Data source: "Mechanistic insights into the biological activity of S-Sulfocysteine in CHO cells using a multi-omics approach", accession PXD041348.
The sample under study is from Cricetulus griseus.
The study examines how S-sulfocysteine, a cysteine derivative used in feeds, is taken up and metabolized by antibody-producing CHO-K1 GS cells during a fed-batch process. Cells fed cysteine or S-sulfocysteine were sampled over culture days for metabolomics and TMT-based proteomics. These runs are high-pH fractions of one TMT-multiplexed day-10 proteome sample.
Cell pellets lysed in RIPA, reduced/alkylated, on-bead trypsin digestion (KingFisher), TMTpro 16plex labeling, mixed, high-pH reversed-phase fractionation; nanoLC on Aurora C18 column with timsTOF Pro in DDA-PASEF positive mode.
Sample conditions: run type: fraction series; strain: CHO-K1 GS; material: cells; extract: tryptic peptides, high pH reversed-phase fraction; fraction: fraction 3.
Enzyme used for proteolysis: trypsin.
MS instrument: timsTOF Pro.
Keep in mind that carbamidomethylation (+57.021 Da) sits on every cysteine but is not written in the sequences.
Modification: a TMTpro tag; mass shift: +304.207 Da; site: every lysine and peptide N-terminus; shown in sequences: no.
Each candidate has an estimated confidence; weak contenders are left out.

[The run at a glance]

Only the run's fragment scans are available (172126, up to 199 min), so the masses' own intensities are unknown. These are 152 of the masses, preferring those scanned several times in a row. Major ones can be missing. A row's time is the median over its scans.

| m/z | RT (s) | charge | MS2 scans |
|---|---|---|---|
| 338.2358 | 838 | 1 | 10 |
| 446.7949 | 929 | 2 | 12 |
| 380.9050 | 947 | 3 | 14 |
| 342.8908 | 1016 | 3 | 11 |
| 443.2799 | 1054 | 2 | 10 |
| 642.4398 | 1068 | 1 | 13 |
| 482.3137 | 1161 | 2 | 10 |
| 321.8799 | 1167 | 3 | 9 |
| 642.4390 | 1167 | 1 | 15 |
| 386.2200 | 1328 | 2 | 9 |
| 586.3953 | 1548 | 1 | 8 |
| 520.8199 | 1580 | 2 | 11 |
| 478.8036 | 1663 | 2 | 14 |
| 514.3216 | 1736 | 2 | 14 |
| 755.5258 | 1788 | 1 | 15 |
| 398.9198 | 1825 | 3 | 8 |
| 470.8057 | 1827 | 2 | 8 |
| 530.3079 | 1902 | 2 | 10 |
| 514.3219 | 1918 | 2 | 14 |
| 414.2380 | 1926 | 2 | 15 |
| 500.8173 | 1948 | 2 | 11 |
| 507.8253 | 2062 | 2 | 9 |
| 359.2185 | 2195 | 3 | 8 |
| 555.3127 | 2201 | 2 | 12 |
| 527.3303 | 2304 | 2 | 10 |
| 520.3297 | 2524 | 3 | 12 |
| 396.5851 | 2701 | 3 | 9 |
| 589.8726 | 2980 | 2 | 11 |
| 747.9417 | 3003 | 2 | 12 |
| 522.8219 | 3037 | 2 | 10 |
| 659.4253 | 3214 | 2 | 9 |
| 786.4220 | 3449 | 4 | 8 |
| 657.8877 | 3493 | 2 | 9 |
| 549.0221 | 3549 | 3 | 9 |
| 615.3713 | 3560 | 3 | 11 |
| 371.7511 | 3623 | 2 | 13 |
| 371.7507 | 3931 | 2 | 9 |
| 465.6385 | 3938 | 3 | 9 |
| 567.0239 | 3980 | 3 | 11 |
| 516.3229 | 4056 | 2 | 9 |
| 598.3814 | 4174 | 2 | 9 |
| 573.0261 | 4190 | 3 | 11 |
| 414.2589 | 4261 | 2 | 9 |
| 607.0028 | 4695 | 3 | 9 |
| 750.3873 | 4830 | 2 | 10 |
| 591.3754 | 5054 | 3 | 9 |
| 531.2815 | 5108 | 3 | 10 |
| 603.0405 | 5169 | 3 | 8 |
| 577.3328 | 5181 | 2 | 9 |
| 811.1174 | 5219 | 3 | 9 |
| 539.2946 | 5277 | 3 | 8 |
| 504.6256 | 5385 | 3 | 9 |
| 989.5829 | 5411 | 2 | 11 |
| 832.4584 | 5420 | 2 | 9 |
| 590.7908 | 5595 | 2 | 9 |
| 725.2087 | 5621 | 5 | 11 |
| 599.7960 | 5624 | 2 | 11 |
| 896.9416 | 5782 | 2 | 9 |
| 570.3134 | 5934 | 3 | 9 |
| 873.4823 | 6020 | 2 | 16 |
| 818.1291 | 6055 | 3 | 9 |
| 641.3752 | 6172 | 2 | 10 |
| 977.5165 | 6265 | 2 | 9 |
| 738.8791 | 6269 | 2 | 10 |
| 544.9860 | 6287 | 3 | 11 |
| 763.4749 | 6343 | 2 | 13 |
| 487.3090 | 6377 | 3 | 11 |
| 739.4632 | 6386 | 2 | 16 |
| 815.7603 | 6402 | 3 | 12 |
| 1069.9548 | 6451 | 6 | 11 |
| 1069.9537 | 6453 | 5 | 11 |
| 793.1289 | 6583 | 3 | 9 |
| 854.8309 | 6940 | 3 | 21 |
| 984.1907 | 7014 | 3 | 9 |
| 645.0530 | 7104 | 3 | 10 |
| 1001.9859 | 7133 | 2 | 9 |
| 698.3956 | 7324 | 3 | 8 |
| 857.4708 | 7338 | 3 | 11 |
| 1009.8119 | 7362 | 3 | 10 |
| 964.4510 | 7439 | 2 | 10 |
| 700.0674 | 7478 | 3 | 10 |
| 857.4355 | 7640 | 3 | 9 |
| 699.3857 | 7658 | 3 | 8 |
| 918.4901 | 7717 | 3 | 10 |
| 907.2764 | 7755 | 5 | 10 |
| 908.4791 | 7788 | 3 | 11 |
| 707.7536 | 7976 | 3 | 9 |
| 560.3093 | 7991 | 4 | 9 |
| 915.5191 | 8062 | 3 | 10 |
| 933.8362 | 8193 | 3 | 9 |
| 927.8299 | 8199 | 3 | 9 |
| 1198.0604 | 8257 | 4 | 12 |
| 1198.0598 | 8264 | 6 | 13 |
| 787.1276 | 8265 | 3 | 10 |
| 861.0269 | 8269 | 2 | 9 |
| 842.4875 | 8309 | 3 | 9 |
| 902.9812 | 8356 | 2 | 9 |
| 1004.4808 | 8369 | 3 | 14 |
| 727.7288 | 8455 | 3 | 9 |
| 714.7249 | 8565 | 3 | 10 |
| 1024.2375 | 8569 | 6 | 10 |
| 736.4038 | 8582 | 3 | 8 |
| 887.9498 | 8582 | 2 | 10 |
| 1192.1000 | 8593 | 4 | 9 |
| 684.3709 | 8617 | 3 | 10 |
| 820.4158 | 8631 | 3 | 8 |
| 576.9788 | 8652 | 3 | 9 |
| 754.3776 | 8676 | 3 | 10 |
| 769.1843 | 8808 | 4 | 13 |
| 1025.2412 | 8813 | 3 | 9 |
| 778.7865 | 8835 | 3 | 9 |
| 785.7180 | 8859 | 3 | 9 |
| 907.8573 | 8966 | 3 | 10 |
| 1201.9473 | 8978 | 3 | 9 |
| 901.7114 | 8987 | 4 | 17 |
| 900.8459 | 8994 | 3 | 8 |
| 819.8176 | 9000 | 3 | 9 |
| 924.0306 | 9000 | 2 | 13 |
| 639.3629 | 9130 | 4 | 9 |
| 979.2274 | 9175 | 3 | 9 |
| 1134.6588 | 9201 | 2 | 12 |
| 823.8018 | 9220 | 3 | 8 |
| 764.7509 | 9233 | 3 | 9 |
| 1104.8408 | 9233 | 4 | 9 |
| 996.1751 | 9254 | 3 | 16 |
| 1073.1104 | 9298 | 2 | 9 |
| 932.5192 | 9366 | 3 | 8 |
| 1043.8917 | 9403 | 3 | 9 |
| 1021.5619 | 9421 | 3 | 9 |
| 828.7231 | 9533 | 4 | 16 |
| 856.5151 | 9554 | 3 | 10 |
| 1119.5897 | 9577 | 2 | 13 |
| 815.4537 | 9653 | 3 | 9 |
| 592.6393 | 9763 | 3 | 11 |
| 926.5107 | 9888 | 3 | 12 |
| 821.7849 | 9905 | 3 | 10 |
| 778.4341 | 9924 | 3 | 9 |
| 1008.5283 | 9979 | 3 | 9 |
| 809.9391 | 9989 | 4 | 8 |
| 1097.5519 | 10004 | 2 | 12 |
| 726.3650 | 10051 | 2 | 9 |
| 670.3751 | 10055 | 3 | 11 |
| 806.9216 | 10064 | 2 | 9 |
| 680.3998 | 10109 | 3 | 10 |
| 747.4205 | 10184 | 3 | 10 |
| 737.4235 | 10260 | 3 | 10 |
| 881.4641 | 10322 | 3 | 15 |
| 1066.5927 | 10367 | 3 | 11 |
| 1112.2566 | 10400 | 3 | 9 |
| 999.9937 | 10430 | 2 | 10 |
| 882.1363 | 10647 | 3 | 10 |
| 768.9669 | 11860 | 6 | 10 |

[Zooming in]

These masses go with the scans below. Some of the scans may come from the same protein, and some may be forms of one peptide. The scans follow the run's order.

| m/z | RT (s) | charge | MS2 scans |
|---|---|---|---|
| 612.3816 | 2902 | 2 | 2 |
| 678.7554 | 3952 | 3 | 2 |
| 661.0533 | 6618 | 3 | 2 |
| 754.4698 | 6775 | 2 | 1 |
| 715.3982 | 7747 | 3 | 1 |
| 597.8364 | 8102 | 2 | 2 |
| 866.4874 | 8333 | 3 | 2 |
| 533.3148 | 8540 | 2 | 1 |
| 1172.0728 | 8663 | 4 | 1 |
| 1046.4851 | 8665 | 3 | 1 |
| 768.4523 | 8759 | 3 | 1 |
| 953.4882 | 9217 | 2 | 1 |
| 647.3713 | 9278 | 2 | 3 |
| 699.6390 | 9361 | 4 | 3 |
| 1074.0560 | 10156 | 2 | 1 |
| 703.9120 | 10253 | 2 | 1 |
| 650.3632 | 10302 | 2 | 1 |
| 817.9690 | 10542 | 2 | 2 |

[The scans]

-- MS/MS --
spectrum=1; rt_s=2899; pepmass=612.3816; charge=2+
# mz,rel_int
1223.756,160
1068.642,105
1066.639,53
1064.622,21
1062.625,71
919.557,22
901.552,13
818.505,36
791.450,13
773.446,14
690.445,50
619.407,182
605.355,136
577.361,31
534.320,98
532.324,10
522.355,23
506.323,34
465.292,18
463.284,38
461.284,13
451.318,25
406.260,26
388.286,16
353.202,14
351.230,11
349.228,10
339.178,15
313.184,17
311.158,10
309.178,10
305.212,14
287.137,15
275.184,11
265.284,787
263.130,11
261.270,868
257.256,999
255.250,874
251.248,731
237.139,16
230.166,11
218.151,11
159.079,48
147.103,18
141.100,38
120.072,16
Assignment: TGAAPAK (prob. 0.90)
Explained peaks: 451.318 -> y1, 522.355 -> y2, 619.407 -> y3, 690.445 -> y4, 818.505 -> y6, 406.260 -> b1, 463.284 -> b2, 534.320 -> b3, 605.355 -> b4, 773.446 -> b6, 506.323 -> a3, 577.361 -> a4, 1223.756 -> precursor, 305.212 -> cleaved tag

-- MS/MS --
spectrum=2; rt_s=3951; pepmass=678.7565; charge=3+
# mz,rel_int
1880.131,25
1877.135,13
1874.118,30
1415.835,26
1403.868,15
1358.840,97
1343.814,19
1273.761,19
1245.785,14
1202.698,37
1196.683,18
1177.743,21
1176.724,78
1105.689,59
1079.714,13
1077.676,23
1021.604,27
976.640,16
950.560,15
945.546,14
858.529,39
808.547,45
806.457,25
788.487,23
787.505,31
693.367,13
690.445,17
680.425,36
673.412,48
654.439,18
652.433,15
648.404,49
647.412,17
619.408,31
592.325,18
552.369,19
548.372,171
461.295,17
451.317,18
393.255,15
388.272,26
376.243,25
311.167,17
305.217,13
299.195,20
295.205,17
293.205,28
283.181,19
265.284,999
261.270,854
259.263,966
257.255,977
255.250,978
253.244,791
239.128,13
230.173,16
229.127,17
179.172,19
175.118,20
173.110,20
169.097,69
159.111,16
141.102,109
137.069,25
Assignment: AKPAEAPAAAPK (prob. 0.90)
Explained peaks: 451.317 -> y1, 548.372 -> y2, 619.408 -> y3, 690.445 -> y4, 858.529 -> y6, 808.547 -> b2, 976.640 -> b4, 1105.689 -> b5, 1176.724 -> b6, 1273.761 -> b7, 1415.835 -> b9, 673.412 -> y4-NH3, 1245.785 -> a7

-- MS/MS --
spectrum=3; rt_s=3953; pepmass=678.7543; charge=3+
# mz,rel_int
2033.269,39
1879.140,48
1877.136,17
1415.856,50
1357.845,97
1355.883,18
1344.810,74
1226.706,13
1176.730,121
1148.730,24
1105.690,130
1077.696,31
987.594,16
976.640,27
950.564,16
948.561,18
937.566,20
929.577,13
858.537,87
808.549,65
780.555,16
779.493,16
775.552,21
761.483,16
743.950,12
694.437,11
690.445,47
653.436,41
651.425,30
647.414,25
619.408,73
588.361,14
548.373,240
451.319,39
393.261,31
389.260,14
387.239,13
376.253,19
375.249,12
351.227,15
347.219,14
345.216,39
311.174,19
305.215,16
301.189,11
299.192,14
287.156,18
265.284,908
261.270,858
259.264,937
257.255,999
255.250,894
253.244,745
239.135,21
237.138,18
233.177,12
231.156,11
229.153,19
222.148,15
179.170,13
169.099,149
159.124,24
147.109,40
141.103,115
The same precursor as scan 2 and at about the same time. Recurring here: that scan's b5, b6, b9, y1, y2, y3, y4 and y6.
Assignment: AKPAEAPAAAPK (prob. 0.90)
Explained peaks: 451.319 -> y1, 548.373 -> y2, 619.408 -> y3, 690.445 -> y4, 761.483 -> y5, 858.537 -> y6, 929.577 -> y7, 1226.706 -> y10, 376.253 -> b1, 808.549 -> b2, 976.640 -> b4, 1105.690 -> b5, 1176.730 -> b6, 1344.810 -> b8, 1415.856 -> b9, 743.950 -> b10 2+, 780.555 -> a2, 1077.696 -> a5, 1148.730 -> a6, 305.215 -> cleaved tag

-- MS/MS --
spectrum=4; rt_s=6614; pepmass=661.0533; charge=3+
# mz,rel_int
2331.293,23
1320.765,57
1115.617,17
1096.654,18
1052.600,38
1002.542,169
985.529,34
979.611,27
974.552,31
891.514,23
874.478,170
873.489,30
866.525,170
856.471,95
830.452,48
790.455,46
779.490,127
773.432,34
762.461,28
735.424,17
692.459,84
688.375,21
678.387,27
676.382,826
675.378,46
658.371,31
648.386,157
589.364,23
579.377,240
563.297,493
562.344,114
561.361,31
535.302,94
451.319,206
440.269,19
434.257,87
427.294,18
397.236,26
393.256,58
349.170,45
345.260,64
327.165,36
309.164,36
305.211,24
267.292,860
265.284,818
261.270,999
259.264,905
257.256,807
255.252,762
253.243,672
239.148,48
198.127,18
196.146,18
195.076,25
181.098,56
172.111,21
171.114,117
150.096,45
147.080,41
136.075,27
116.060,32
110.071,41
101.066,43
Assignment: EELPTQISSLQK (prob. 0.99)
Explained peaks: 451.319 -> y1, 579.377 -> y2, 692.459 -> y3, 779.490 -> y4, 866.525 -> y5, 979.611 -> y6, 434.257 -> b1, 563.297 -> b2, 676.382 -> b3, 773.432 -> b4, 874.478 -> b5, 1002.542 -> b6, 1115.617 -> b7, 562.344 -> y2-NH3, 762.461 -> y4-NH3, 658.371 -> b3-H2O, 856.471 -> b5-H2O, 985.529 -> b6-NH3, 535.302 -> a2, 648.386 -> a3, 974.552 -> a6, 327.165 -> internal-PTQ, 305.211 -> cleaved tag

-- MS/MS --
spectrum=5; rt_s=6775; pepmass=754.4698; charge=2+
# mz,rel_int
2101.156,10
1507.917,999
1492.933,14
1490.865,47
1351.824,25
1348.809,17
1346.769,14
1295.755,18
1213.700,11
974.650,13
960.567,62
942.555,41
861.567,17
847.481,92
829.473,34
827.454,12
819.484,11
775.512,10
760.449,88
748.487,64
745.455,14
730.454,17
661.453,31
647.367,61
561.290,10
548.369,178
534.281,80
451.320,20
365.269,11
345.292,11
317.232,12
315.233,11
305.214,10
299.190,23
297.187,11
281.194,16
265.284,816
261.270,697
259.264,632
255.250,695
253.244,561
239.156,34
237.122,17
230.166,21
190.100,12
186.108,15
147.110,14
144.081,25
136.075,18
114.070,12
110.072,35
Assignment: NDLISLPK (prob. 0.90)
Explained peaks: 451.320 -> y1, 548.369 -> y2, 661.453 -> y3, 748.487 -> y4, 861.567 -> y5, 974.650 -> y6, 534.281 -> b2, 647.367 -> b3, 760.449 -> b4, 847.481 -> b5, 960.567 -> b6, 829.473 -> b5-H2O, 942.555 -> b6-H2O, 819.484 -> a5, 745.455 -> precursor-H2O 2+, 305.214 -> cleaved tag

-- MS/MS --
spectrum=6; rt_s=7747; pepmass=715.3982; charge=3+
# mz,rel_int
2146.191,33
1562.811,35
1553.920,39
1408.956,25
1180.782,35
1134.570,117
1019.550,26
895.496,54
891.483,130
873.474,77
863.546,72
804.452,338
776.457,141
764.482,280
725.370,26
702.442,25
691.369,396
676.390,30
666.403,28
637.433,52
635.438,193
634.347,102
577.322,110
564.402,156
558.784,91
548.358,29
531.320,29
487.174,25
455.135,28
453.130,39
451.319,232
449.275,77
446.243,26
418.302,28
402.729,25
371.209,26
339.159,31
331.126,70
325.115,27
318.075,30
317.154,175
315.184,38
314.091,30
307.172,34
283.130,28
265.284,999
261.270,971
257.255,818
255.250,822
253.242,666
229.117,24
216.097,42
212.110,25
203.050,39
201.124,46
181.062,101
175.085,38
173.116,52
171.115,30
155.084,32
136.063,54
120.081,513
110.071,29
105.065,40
Assignment: GSQGGLSQDFVEALK (prob. 0.99)
Explained peaks: 451.319 -> y1, 564.402 -> y2, 635.438 -> y3, 764.482 -> y4, 863.546 -> y5, 577.322 -> b3, 634.347 -> b4, 691.369 -> b5, 804.452 -> b6, 891.483 -> b7, 1019.550 -> b8, 1134.570 -> b9, 873.474 -> b7-H2O, 776.457 -> a6, 331.126 -> internal-SQD, 120.081 -> immonium F

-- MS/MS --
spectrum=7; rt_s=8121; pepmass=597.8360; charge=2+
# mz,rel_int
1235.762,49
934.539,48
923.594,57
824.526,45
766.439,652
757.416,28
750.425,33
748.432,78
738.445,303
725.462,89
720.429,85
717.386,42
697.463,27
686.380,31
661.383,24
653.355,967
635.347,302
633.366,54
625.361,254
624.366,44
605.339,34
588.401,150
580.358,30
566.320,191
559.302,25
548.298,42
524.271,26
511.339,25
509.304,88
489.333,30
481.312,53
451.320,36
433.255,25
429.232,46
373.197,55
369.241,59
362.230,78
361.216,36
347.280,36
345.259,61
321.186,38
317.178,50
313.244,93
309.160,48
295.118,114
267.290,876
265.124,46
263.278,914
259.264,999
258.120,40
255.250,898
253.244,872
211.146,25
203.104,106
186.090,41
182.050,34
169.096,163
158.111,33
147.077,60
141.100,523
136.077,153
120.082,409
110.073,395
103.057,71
Assignment: GFGSLPALE (prob. 0.98)
Explained peaks: 429.232 -> y4, 686.380 -> y7, 362.230 -> b1, 509.304 -> b2, 566.320 -> b3, 653.355 -> b4, 766.439 -> b5, 934.539 -> b7, 635.347 -> b4-H2O, 748.432 -> b5-H2O, 481.312 -> a2, 625.361 -> a4, 738.445 -> a5, 120.082 -> immonium F

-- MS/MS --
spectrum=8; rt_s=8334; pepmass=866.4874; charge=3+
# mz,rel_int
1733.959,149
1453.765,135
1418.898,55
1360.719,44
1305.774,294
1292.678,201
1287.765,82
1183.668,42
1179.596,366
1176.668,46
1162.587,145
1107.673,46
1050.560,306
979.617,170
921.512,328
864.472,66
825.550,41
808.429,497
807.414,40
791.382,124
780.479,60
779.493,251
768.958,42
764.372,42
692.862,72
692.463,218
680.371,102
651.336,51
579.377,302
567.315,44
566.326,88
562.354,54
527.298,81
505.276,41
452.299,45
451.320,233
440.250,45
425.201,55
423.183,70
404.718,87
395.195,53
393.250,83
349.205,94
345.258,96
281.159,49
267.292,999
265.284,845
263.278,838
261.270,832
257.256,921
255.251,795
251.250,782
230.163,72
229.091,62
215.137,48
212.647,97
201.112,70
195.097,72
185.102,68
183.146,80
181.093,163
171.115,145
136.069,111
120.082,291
Against scan 4, the neutral mass is about 616.30 Da heavier. Shared peaks include that scan's y1, y2, y3, y4 and y6. Shifted by that mass: scan 4's b1 to 1050.560 (b6 here), b2 to 1179.596 (b7 here), b3 to 1292.678 (b8 here).
Assignment: FNNQIEELPTQISSLQK (prob. 0.99)
Explained peaks: 451.320 -> y1, 579.377 -> y2, 692.463 -> y3, 779.493 -> y4, 979.617 -> y6, 1107.673 -> y7, 1305.774 -> y9, 566.326 -> b2, 680.371 -> b3, 808.429 -> b4, 921.512 -> b5, 1050.560 -> b6, 1179.596 -> b7, 1292.678 -> b8, 562.354 -> y2-NH3, 1287.765 -> y9-H2O, 1162.587 -> b7-NH3, 440.250 -> internal-LPTQ, 120.082 -> immonium F

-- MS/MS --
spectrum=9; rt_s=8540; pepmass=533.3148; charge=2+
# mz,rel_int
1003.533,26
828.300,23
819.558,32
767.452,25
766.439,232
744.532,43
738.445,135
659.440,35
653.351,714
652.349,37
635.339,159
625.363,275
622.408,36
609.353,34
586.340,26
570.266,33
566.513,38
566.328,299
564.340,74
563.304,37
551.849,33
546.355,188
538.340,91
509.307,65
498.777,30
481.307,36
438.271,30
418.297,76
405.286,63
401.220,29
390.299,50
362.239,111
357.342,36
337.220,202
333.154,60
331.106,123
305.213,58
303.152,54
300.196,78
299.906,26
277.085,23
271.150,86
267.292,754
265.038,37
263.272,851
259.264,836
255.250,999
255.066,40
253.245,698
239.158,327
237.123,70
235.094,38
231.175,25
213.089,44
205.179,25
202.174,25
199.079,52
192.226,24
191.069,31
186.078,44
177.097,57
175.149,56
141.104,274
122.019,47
Against scan 7, this peptide measures about 129.04 Da lighter. Recurring here: that scan's b1, b2, b3, b4 and b5. Shifted by that mass: that scan's y4 to 300.196 (y3 here).
Assignment: GFGSLPAL (prob. 0.95)
Explained peaks: 300.196 -> y3, 362.239 -> b1, 509.307 -> b2, 566.328 -> b3, 653.351 -> b4, 766.439 -> b5, 635.339 -> b4-H2O, 481.307 -> a2, 538.340 -> a3, 625.363 -> a4, 738.445 -> a5, 305.213 -> cleaved tag

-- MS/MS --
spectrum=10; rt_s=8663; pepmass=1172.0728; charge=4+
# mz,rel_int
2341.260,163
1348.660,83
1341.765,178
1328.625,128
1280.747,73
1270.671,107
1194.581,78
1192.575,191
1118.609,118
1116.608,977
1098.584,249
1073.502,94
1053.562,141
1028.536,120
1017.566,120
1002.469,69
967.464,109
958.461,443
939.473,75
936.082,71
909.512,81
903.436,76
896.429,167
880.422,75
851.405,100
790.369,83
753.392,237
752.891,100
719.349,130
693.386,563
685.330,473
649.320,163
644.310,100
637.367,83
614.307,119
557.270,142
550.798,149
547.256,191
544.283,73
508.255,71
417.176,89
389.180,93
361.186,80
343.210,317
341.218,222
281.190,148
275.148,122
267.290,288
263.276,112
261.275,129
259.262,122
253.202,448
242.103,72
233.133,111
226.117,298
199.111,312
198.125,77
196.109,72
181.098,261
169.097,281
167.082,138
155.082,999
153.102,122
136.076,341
Assignment: no reliable match

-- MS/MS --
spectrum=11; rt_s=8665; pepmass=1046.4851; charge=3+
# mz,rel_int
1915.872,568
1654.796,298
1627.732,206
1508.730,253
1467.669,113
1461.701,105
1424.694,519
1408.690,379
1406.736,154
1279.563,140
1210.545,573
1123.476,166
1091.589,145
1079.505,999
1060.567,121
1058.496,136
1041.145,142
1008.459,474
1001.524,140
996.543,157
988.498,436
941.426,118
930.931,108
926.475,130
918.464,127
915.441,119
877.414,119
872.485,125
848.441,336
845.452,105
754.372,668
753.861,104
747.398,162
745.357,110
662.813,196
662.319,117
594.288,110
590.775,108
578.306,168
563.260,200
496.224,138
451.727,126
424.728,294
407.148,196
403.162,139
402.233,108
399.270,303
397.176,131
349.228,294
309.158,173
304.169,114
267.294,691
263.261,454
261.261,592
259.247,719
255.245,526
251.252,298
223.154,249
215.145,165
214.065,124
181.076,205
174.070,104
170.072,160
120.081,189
Assignment: EAQNTCAMLTTFNEVDMSNIQEMR (prob. 0.90)
Explained peaks: 563.260 -> y4, 877.414 -> y7, 1123.476 -> y9, 747.398 -> b4, 848.441 -> b5, 1008.459 -> b6, 1079.505 -> b7, 1210.545 -> b8, 1424.694 -> b10, 1915.872 -> b14, 496.224 -> y8-NH3 2+, 1654.796 -> b12-H2O, 120.081 -> immonium F

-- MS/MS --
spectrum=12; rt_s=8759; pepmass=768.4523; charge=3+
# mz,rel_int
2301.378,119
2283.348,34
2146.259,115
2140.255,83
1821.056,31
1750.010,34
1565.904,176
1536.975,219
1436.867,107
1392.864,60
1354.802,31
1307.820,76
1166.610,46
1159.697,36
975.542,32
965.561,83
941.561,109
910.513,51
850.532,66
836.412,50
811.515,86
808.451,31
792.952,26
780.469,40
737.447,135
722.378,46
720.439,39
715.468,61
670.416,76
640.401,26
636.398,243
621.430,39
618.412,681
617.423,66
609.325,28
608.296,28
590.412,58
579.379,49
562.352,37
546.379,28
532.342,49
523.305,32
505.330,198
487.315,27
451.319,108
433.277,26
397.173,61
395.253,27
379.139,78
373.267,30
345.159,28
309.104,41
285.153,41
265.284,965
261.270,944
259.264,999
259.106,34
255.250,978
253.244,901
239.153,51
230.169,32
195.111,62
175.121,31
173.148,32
Assignment: TVLPPELGNLDLTGQK (prob. 0.99)
Explained peaks: 451.319 -> y1, 579.379 -> y2, 636.398 -> y3, 737.447 -> y4, 850.532 -> y5, 965.561 -> y6, 505.330 -> b2, 618.412 -> b3, 715.468 -> b4, 941.561 -> b6, 562.352 -> y2-NH3, 487.315 -> b2-H2O, 285.153 -> internal-LGN

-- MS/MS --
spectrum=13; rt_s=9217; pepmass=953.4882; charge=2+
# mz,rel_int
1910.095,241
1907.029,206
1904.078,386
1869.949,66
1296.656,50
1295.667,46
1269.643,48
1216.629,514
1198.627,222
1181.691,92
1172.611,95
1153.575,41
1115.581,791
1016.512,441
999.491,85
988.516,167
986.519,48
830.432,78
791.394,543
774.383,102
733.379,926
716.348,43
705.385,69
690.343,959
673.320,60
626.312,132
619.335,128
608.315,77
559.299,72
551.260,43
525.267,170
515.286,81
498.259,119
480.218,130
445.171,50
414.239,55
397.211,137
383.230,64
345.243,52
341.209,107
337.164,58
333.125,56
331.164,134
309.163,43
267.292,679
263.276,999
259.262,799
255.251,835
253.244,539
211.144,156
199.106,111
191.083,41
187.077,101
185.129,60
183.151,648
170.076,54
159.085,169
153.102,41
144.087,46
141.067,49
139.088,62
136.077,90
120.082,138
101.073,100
Assignment: AENNPWVTPIADQF (prob. 0.99)
Explained peaks: 690.343 -> y6, 791.394 -> y7, 619.335 -> b3, 733.379 -> b4, 830.432 -> b5, 1016.512 -> b6, 1115.581 -> b7, 1216.629 -> b8, 673.320 -> y6-NH3, 716.348 -> b4-NH3, 999.491 -> b6-NH3, 1198.627 -> b8-H2O, 1295.667 -> b9-H2O, 1296.656 -> b9-NH3, 705.385 -> a4, 988.516 -> a6, 383.230 -> internal-TPIA, 397.211 -> internal-PIAD, 525.267 -> internal-PIADQ, 120.082 -> immonium F

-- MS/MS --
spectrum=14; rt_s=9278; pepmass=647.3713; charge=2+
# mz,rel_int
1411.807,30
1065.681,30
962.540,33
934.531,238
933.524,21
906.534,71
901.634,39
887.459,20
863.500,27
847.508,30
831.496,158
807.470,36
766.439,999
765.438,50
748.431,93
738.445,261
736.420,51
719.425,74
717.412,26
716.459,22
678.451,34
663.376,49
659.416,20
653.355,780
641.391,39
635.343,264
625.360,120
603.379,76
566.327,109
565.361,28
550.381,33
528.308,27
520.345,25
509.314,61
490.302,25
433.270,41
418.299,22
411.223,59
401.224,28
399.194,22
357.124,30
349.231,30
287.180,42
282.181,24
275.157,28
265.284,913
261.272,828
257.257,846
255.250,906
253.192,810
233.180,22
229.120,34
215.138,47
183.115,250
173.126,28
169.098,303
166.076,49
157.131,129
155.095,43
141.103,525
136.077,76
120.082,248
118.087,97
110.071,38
Relative to scan 7, the neutral mass is about 99.07 Da heavier. Recurring here: that scan's b2, b3, b4, b5 and b7. Moved by the same mass: scan 7's y4 to 528.308 (y5 here).
Assignment: GFGSLPALEV (prob. 0.99)
Explained peaks: 118.087 -> y1, 528.308 -> y5, 641.391 -> y6, 509.314 -> b2, 566.327 -> b3, 653.355 -> b4, 766.439 -> b5, 863.500 -> b6, 934.531 -> b7, 229.120 -> y2-H2O, 635.343 -> b4-H2O, 748.431 -> b5-H2O, 282.181 -> internal-LPA, 411.223 -> internal-PALE, 120.082 -> immonium F

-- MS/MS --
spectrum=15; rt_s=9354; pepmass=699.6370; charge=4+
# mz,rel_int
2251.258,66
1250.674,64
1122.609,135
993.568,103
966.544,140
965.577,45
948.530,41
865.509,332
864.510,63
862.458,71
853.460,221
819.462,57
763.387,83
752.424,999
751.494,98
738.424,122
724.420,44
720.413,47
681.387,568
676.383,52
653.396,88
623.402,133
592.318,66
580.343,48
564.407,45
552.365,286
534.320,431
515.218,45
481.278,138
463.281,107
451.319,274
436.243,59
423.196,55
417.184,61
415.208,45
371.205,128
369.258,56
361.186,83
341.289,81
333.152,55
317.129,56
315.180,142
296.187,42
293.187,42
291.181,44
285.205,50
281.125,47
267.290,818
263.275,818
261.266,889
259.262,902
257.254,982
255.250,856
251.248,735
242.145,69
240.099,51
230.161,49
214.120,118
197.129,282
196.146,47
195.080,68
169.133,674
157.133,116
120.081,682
Assignment: ASAFALQEQPVVNAVIDDATK (prob. 0.99)
Explained peaks: 451.319 -> y1, 552.365 -> y2, 623.402 -> y3, 738.424 -> y4, 853.460 -> y5, 966.544 -> y6, 463.281 -> b2, 534.320 -> b3, 681.387 -> b4, 752.424 -> b5, 865.509 -> b6, 993.568 -> b7, 1122.609 -> b8, 1250.674 -> b9, 720.413 -> y4-H2O, 948.530 -> y6-H2O, 653.396 -> a4, 965.577 -> a7, 481.278 -> internal-PVVNA, 580.343 -> internal-PVVNAV, 120.081 -> immonium F

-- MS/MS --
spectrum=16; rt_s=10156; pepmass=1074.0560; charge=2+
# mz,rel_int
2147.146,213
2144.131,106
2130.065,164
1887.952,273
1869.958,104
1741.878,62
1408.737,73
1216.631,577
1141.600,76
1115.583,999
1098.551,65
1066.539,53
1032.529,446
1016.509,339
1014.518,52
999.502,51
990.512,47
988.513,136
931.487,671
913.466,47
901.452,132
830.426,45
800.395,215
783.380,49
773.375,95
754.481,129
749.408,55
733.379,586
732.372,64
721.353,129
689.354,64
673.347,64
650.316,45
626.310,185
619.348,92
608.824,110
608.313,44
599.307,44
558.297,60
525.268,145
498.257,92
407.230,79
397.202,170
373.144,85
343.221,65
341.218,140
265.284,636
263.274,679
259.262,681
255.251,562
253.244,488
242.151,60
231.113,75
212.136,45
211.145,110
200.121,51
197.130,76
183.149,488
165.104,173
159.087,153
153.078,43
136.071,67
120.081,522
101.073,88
Compared with scan 13, the neutral mass is about 241.14 Da heavier. The peaks in common include scan 13's b4, b5, b6, b7 and b8. Moved by the same mass: scan 13's y6 to 931.487 (y8 here), y7 to 1032.529 (y9 here).
Assignment: AENNPWVTPIADQFQL (prob. 0.99)
Explained peaks: 407.230 -> y3, 650.316 -> y5, 721.353 -> y6, 931.487 -> y8, 1032.529 -> y9, 733.379 -> b4, 830.426 -> b5, 1016.509 -> b6, 1115.583 -> b7, 1216.631 -> b8, 1887.952 -> b14, 242.151 -> y2-H2O, 913.466 -> y8-H2O, 1014.518 -> y9-H2O, 1098.551 -> b7-NH3, 1408.737 -> b10-H2O, 1869.958 -> b14-H2O, 988.513 -> a6, 183.149 -> internal-PI-CO, 211.145 -> internal-PI, 525.268 -> internal-PIADQ, 120.081 -> immonium F

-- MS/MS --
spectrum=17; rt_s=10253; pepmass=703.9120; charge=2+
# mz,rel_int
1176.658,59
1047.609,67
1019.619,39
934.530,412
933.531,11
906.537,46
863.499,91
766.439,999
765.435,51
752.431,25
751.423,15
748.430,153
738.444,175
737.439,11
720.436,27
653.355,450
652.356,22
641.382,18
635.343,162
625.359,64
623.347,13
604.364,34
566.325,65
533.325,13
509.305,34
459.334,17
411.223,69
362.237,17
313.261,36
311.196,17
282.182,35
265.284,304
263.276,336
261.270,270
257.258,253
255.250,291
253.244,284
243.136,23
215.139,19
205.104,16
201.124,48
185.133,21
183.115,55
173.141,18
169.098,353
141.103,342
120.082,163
Relative to scan 14, this peptide measures about 113.08 Da heavier. Recurring here: scan 14's b2, b3, b4, b5, b6 and b7. Moved by the same mass: scan 14's y5 to 641.382 (y6 here).
Assignment: GFGSLPALEVL (prob. 0.99)
Explained peaks: 641.382 -> y6, 362.237 -> b1, 509.305 -> b2, 566.325 -> b3, 653.355 -> b4, 766.439 -> b5, 863.499 -> b6, 934.530 -> b7, 1047.609 -> b8, 1176.658 -> b9, 635.343 -> b4-H2O, 748.430 -> b5-H2O, 625.359 -> a4, 738.444 -> a5, 906.537 -> a7, 1019.619 -> a8, 141.103 -> internal-PA-CO, 169.098 -> internal-PA, 201.124 -> internal-SL, 215.139 -> internal-LE-CO, 243.136 -> internal-LE, 282.182 -> internal-LPA, 411.223 -> internal-PALE, 120.082 -> immonium F

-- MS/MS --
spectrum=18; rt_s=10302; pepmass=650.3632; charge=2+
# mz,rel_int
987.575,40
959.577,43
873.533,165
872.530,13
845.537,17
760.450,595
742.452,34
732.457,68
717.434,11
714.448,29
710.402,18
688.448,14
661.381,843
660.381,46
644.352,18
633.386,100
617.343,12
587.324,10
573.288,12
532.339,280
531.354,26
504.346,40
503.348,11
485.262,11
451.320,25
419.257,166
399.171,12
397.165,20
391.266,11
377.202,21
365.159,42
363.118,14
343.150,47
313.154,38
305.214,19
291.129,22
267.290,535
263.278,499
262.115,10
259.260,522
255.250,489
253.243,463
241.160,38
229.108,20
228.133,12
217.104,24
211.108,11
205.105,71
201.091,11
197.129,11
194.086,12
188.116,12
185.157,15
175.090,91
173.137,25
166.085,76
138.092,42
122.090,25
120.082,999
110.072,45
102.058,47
Assignment: NLEVLNFF (prob. 0.99)
Explained peaks: 166.085 -> y1, 313.154 -> y2, 419.257 -> b1, 532.339 -> b2, 661.381 -> b3, 760.450 -> b4, 873.533 -> b5, 987.575 -> b6, 644.352 -> b3-NH3, 504.346 -> a2, 633.386 -> a3, 732.457 -> a4, 845.537 -> a5, 959.577 -> a6, 228.133 -> internal-LN, 262.115 -> internal-NF, 120.082 -> immonium F, 305.214 -> cleaved tag

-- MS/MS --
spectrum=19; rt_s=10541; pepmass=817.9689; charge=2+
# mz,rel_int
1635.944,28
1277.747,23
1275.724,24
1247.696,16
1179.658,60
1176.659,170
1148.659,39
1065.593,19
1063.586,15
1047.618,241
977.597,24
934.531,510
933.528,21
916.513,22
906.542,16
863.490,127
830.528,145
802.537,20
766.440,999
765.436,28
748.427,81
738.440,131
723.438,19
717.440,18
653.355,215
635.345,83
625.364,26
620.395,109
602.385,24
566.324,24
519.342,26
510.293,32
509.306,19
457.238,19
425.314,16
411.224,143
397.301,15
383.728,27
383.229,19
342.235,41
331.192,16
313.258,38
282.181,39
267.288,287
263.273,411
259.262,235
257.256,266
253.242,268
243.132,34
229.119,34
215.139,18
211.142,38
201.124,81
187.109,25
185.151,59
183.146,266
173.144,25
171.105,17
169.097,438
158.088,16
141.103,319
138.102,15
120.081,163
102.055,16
Against scan 17, the neutral mass is about 228.11 Da heavier. The peaks in common include scan 17's b2, b3, b4, b5, b6, b7, b8 and b9.
Assignment: GFGSLPALEVLDL (prob. 0.99)
Explained peaks: 509.306 -> b2, 566.324 -> b3, 653.355 -> b4, 766.440 -> b5, 863.490 -> b6, 934.531 -> b7, 1047.618 -> b8, 1176.659 -> b9, 1275.724 -> b10, 229.119 -> y2-H2O, 635.345 -> b4-H2O, 748.427 -> b5-H2O, 916.513 -> b7-H2O, 625.364 -> a4, 738.440 -> a5, 1148.659 -> a9, 141.103 -> internal-PA-CO, 169.097 -> internal-PA, 201.124 -> internal-SL, 211.142 -> internal-LP, 215.139 -> internal-LE-CO, 243.132 -> internal-LE, 282.181 -> internal-LPA, 411.224 -> internal-PALE, 510.293 -> internal-PALEV, 102.055 -> immonium E, 120.081 -> immonium F

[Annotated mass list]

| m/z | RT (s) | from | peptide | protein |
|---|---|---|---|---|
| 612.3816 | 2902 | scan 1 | TGAAPAK | Dlst |
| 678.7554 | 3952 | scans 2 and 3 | AKPAEAPAAAPK | Dlst |
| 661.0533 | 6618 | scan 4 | EELPTQISSLQK | Rsu1 |
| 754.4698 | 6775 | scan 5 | NDLISLPK | Rsu1 |
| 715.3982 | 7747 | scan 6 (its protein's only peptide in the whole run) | GSQGGLSQDFVEALK | Ldhd (rests on one peptide) |
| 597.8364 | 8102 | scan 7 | GFGSLPALE | Rsu1 |
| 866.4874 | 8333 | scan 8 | FNNQIEELPTQISSLQK | Rsu1 |
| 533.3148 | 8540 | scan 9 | GFGSLPAL | Rsu1 |
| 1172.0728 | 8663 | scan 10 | unassigned | - |
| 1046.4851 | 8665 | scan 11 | EAQNTCAMLTTFNEVDMSNIQEMR | Dlst |
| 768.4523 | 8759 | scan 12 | TVLPPELGNLDLTGQK | Rsu1 |
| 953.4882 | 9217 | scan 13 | AENNPWVTPIADQF | Rsu1 |
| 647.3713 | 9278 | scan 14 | GFGSLPALEV | Rsu1 |
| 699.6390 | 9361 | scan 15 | ASAFALQEQPVVNAVIDDATK | Dlst |
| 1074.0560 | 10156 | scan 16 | AENNPWVTPIADQFQL | Rsu1 |
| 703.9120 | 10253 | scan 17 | GFGSLPALEVL | Rsu1 |
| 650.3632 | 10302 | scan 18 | NLEVLNFF | Rsu1 |
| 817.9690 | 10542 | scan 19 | GFGSLPALEVLDL | Rsu1 |

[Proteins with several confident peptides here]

- Scans 1, 2, 3, 11 and 15: 4 peptides of Dihydrolipoyllysine-residue succinyltransferase component of 2-oxoglutarate dehydrogenase complex, mitochondrial (Dlst, A0A8C2MLZ6). These scans cover residues 147-165, 241-264 and 288-308 of its 454 residues.
- Scans 4, 5, 7, 8, 9, 12, 13, 14, 16, 17, 18 and 19: 12 peptides of Ras suppressor protein 1 (Rsu1, G3HN65). These scans cover residues 64-87, 104-116, 167-174, 193-208 and 213-228 of its 277 residues.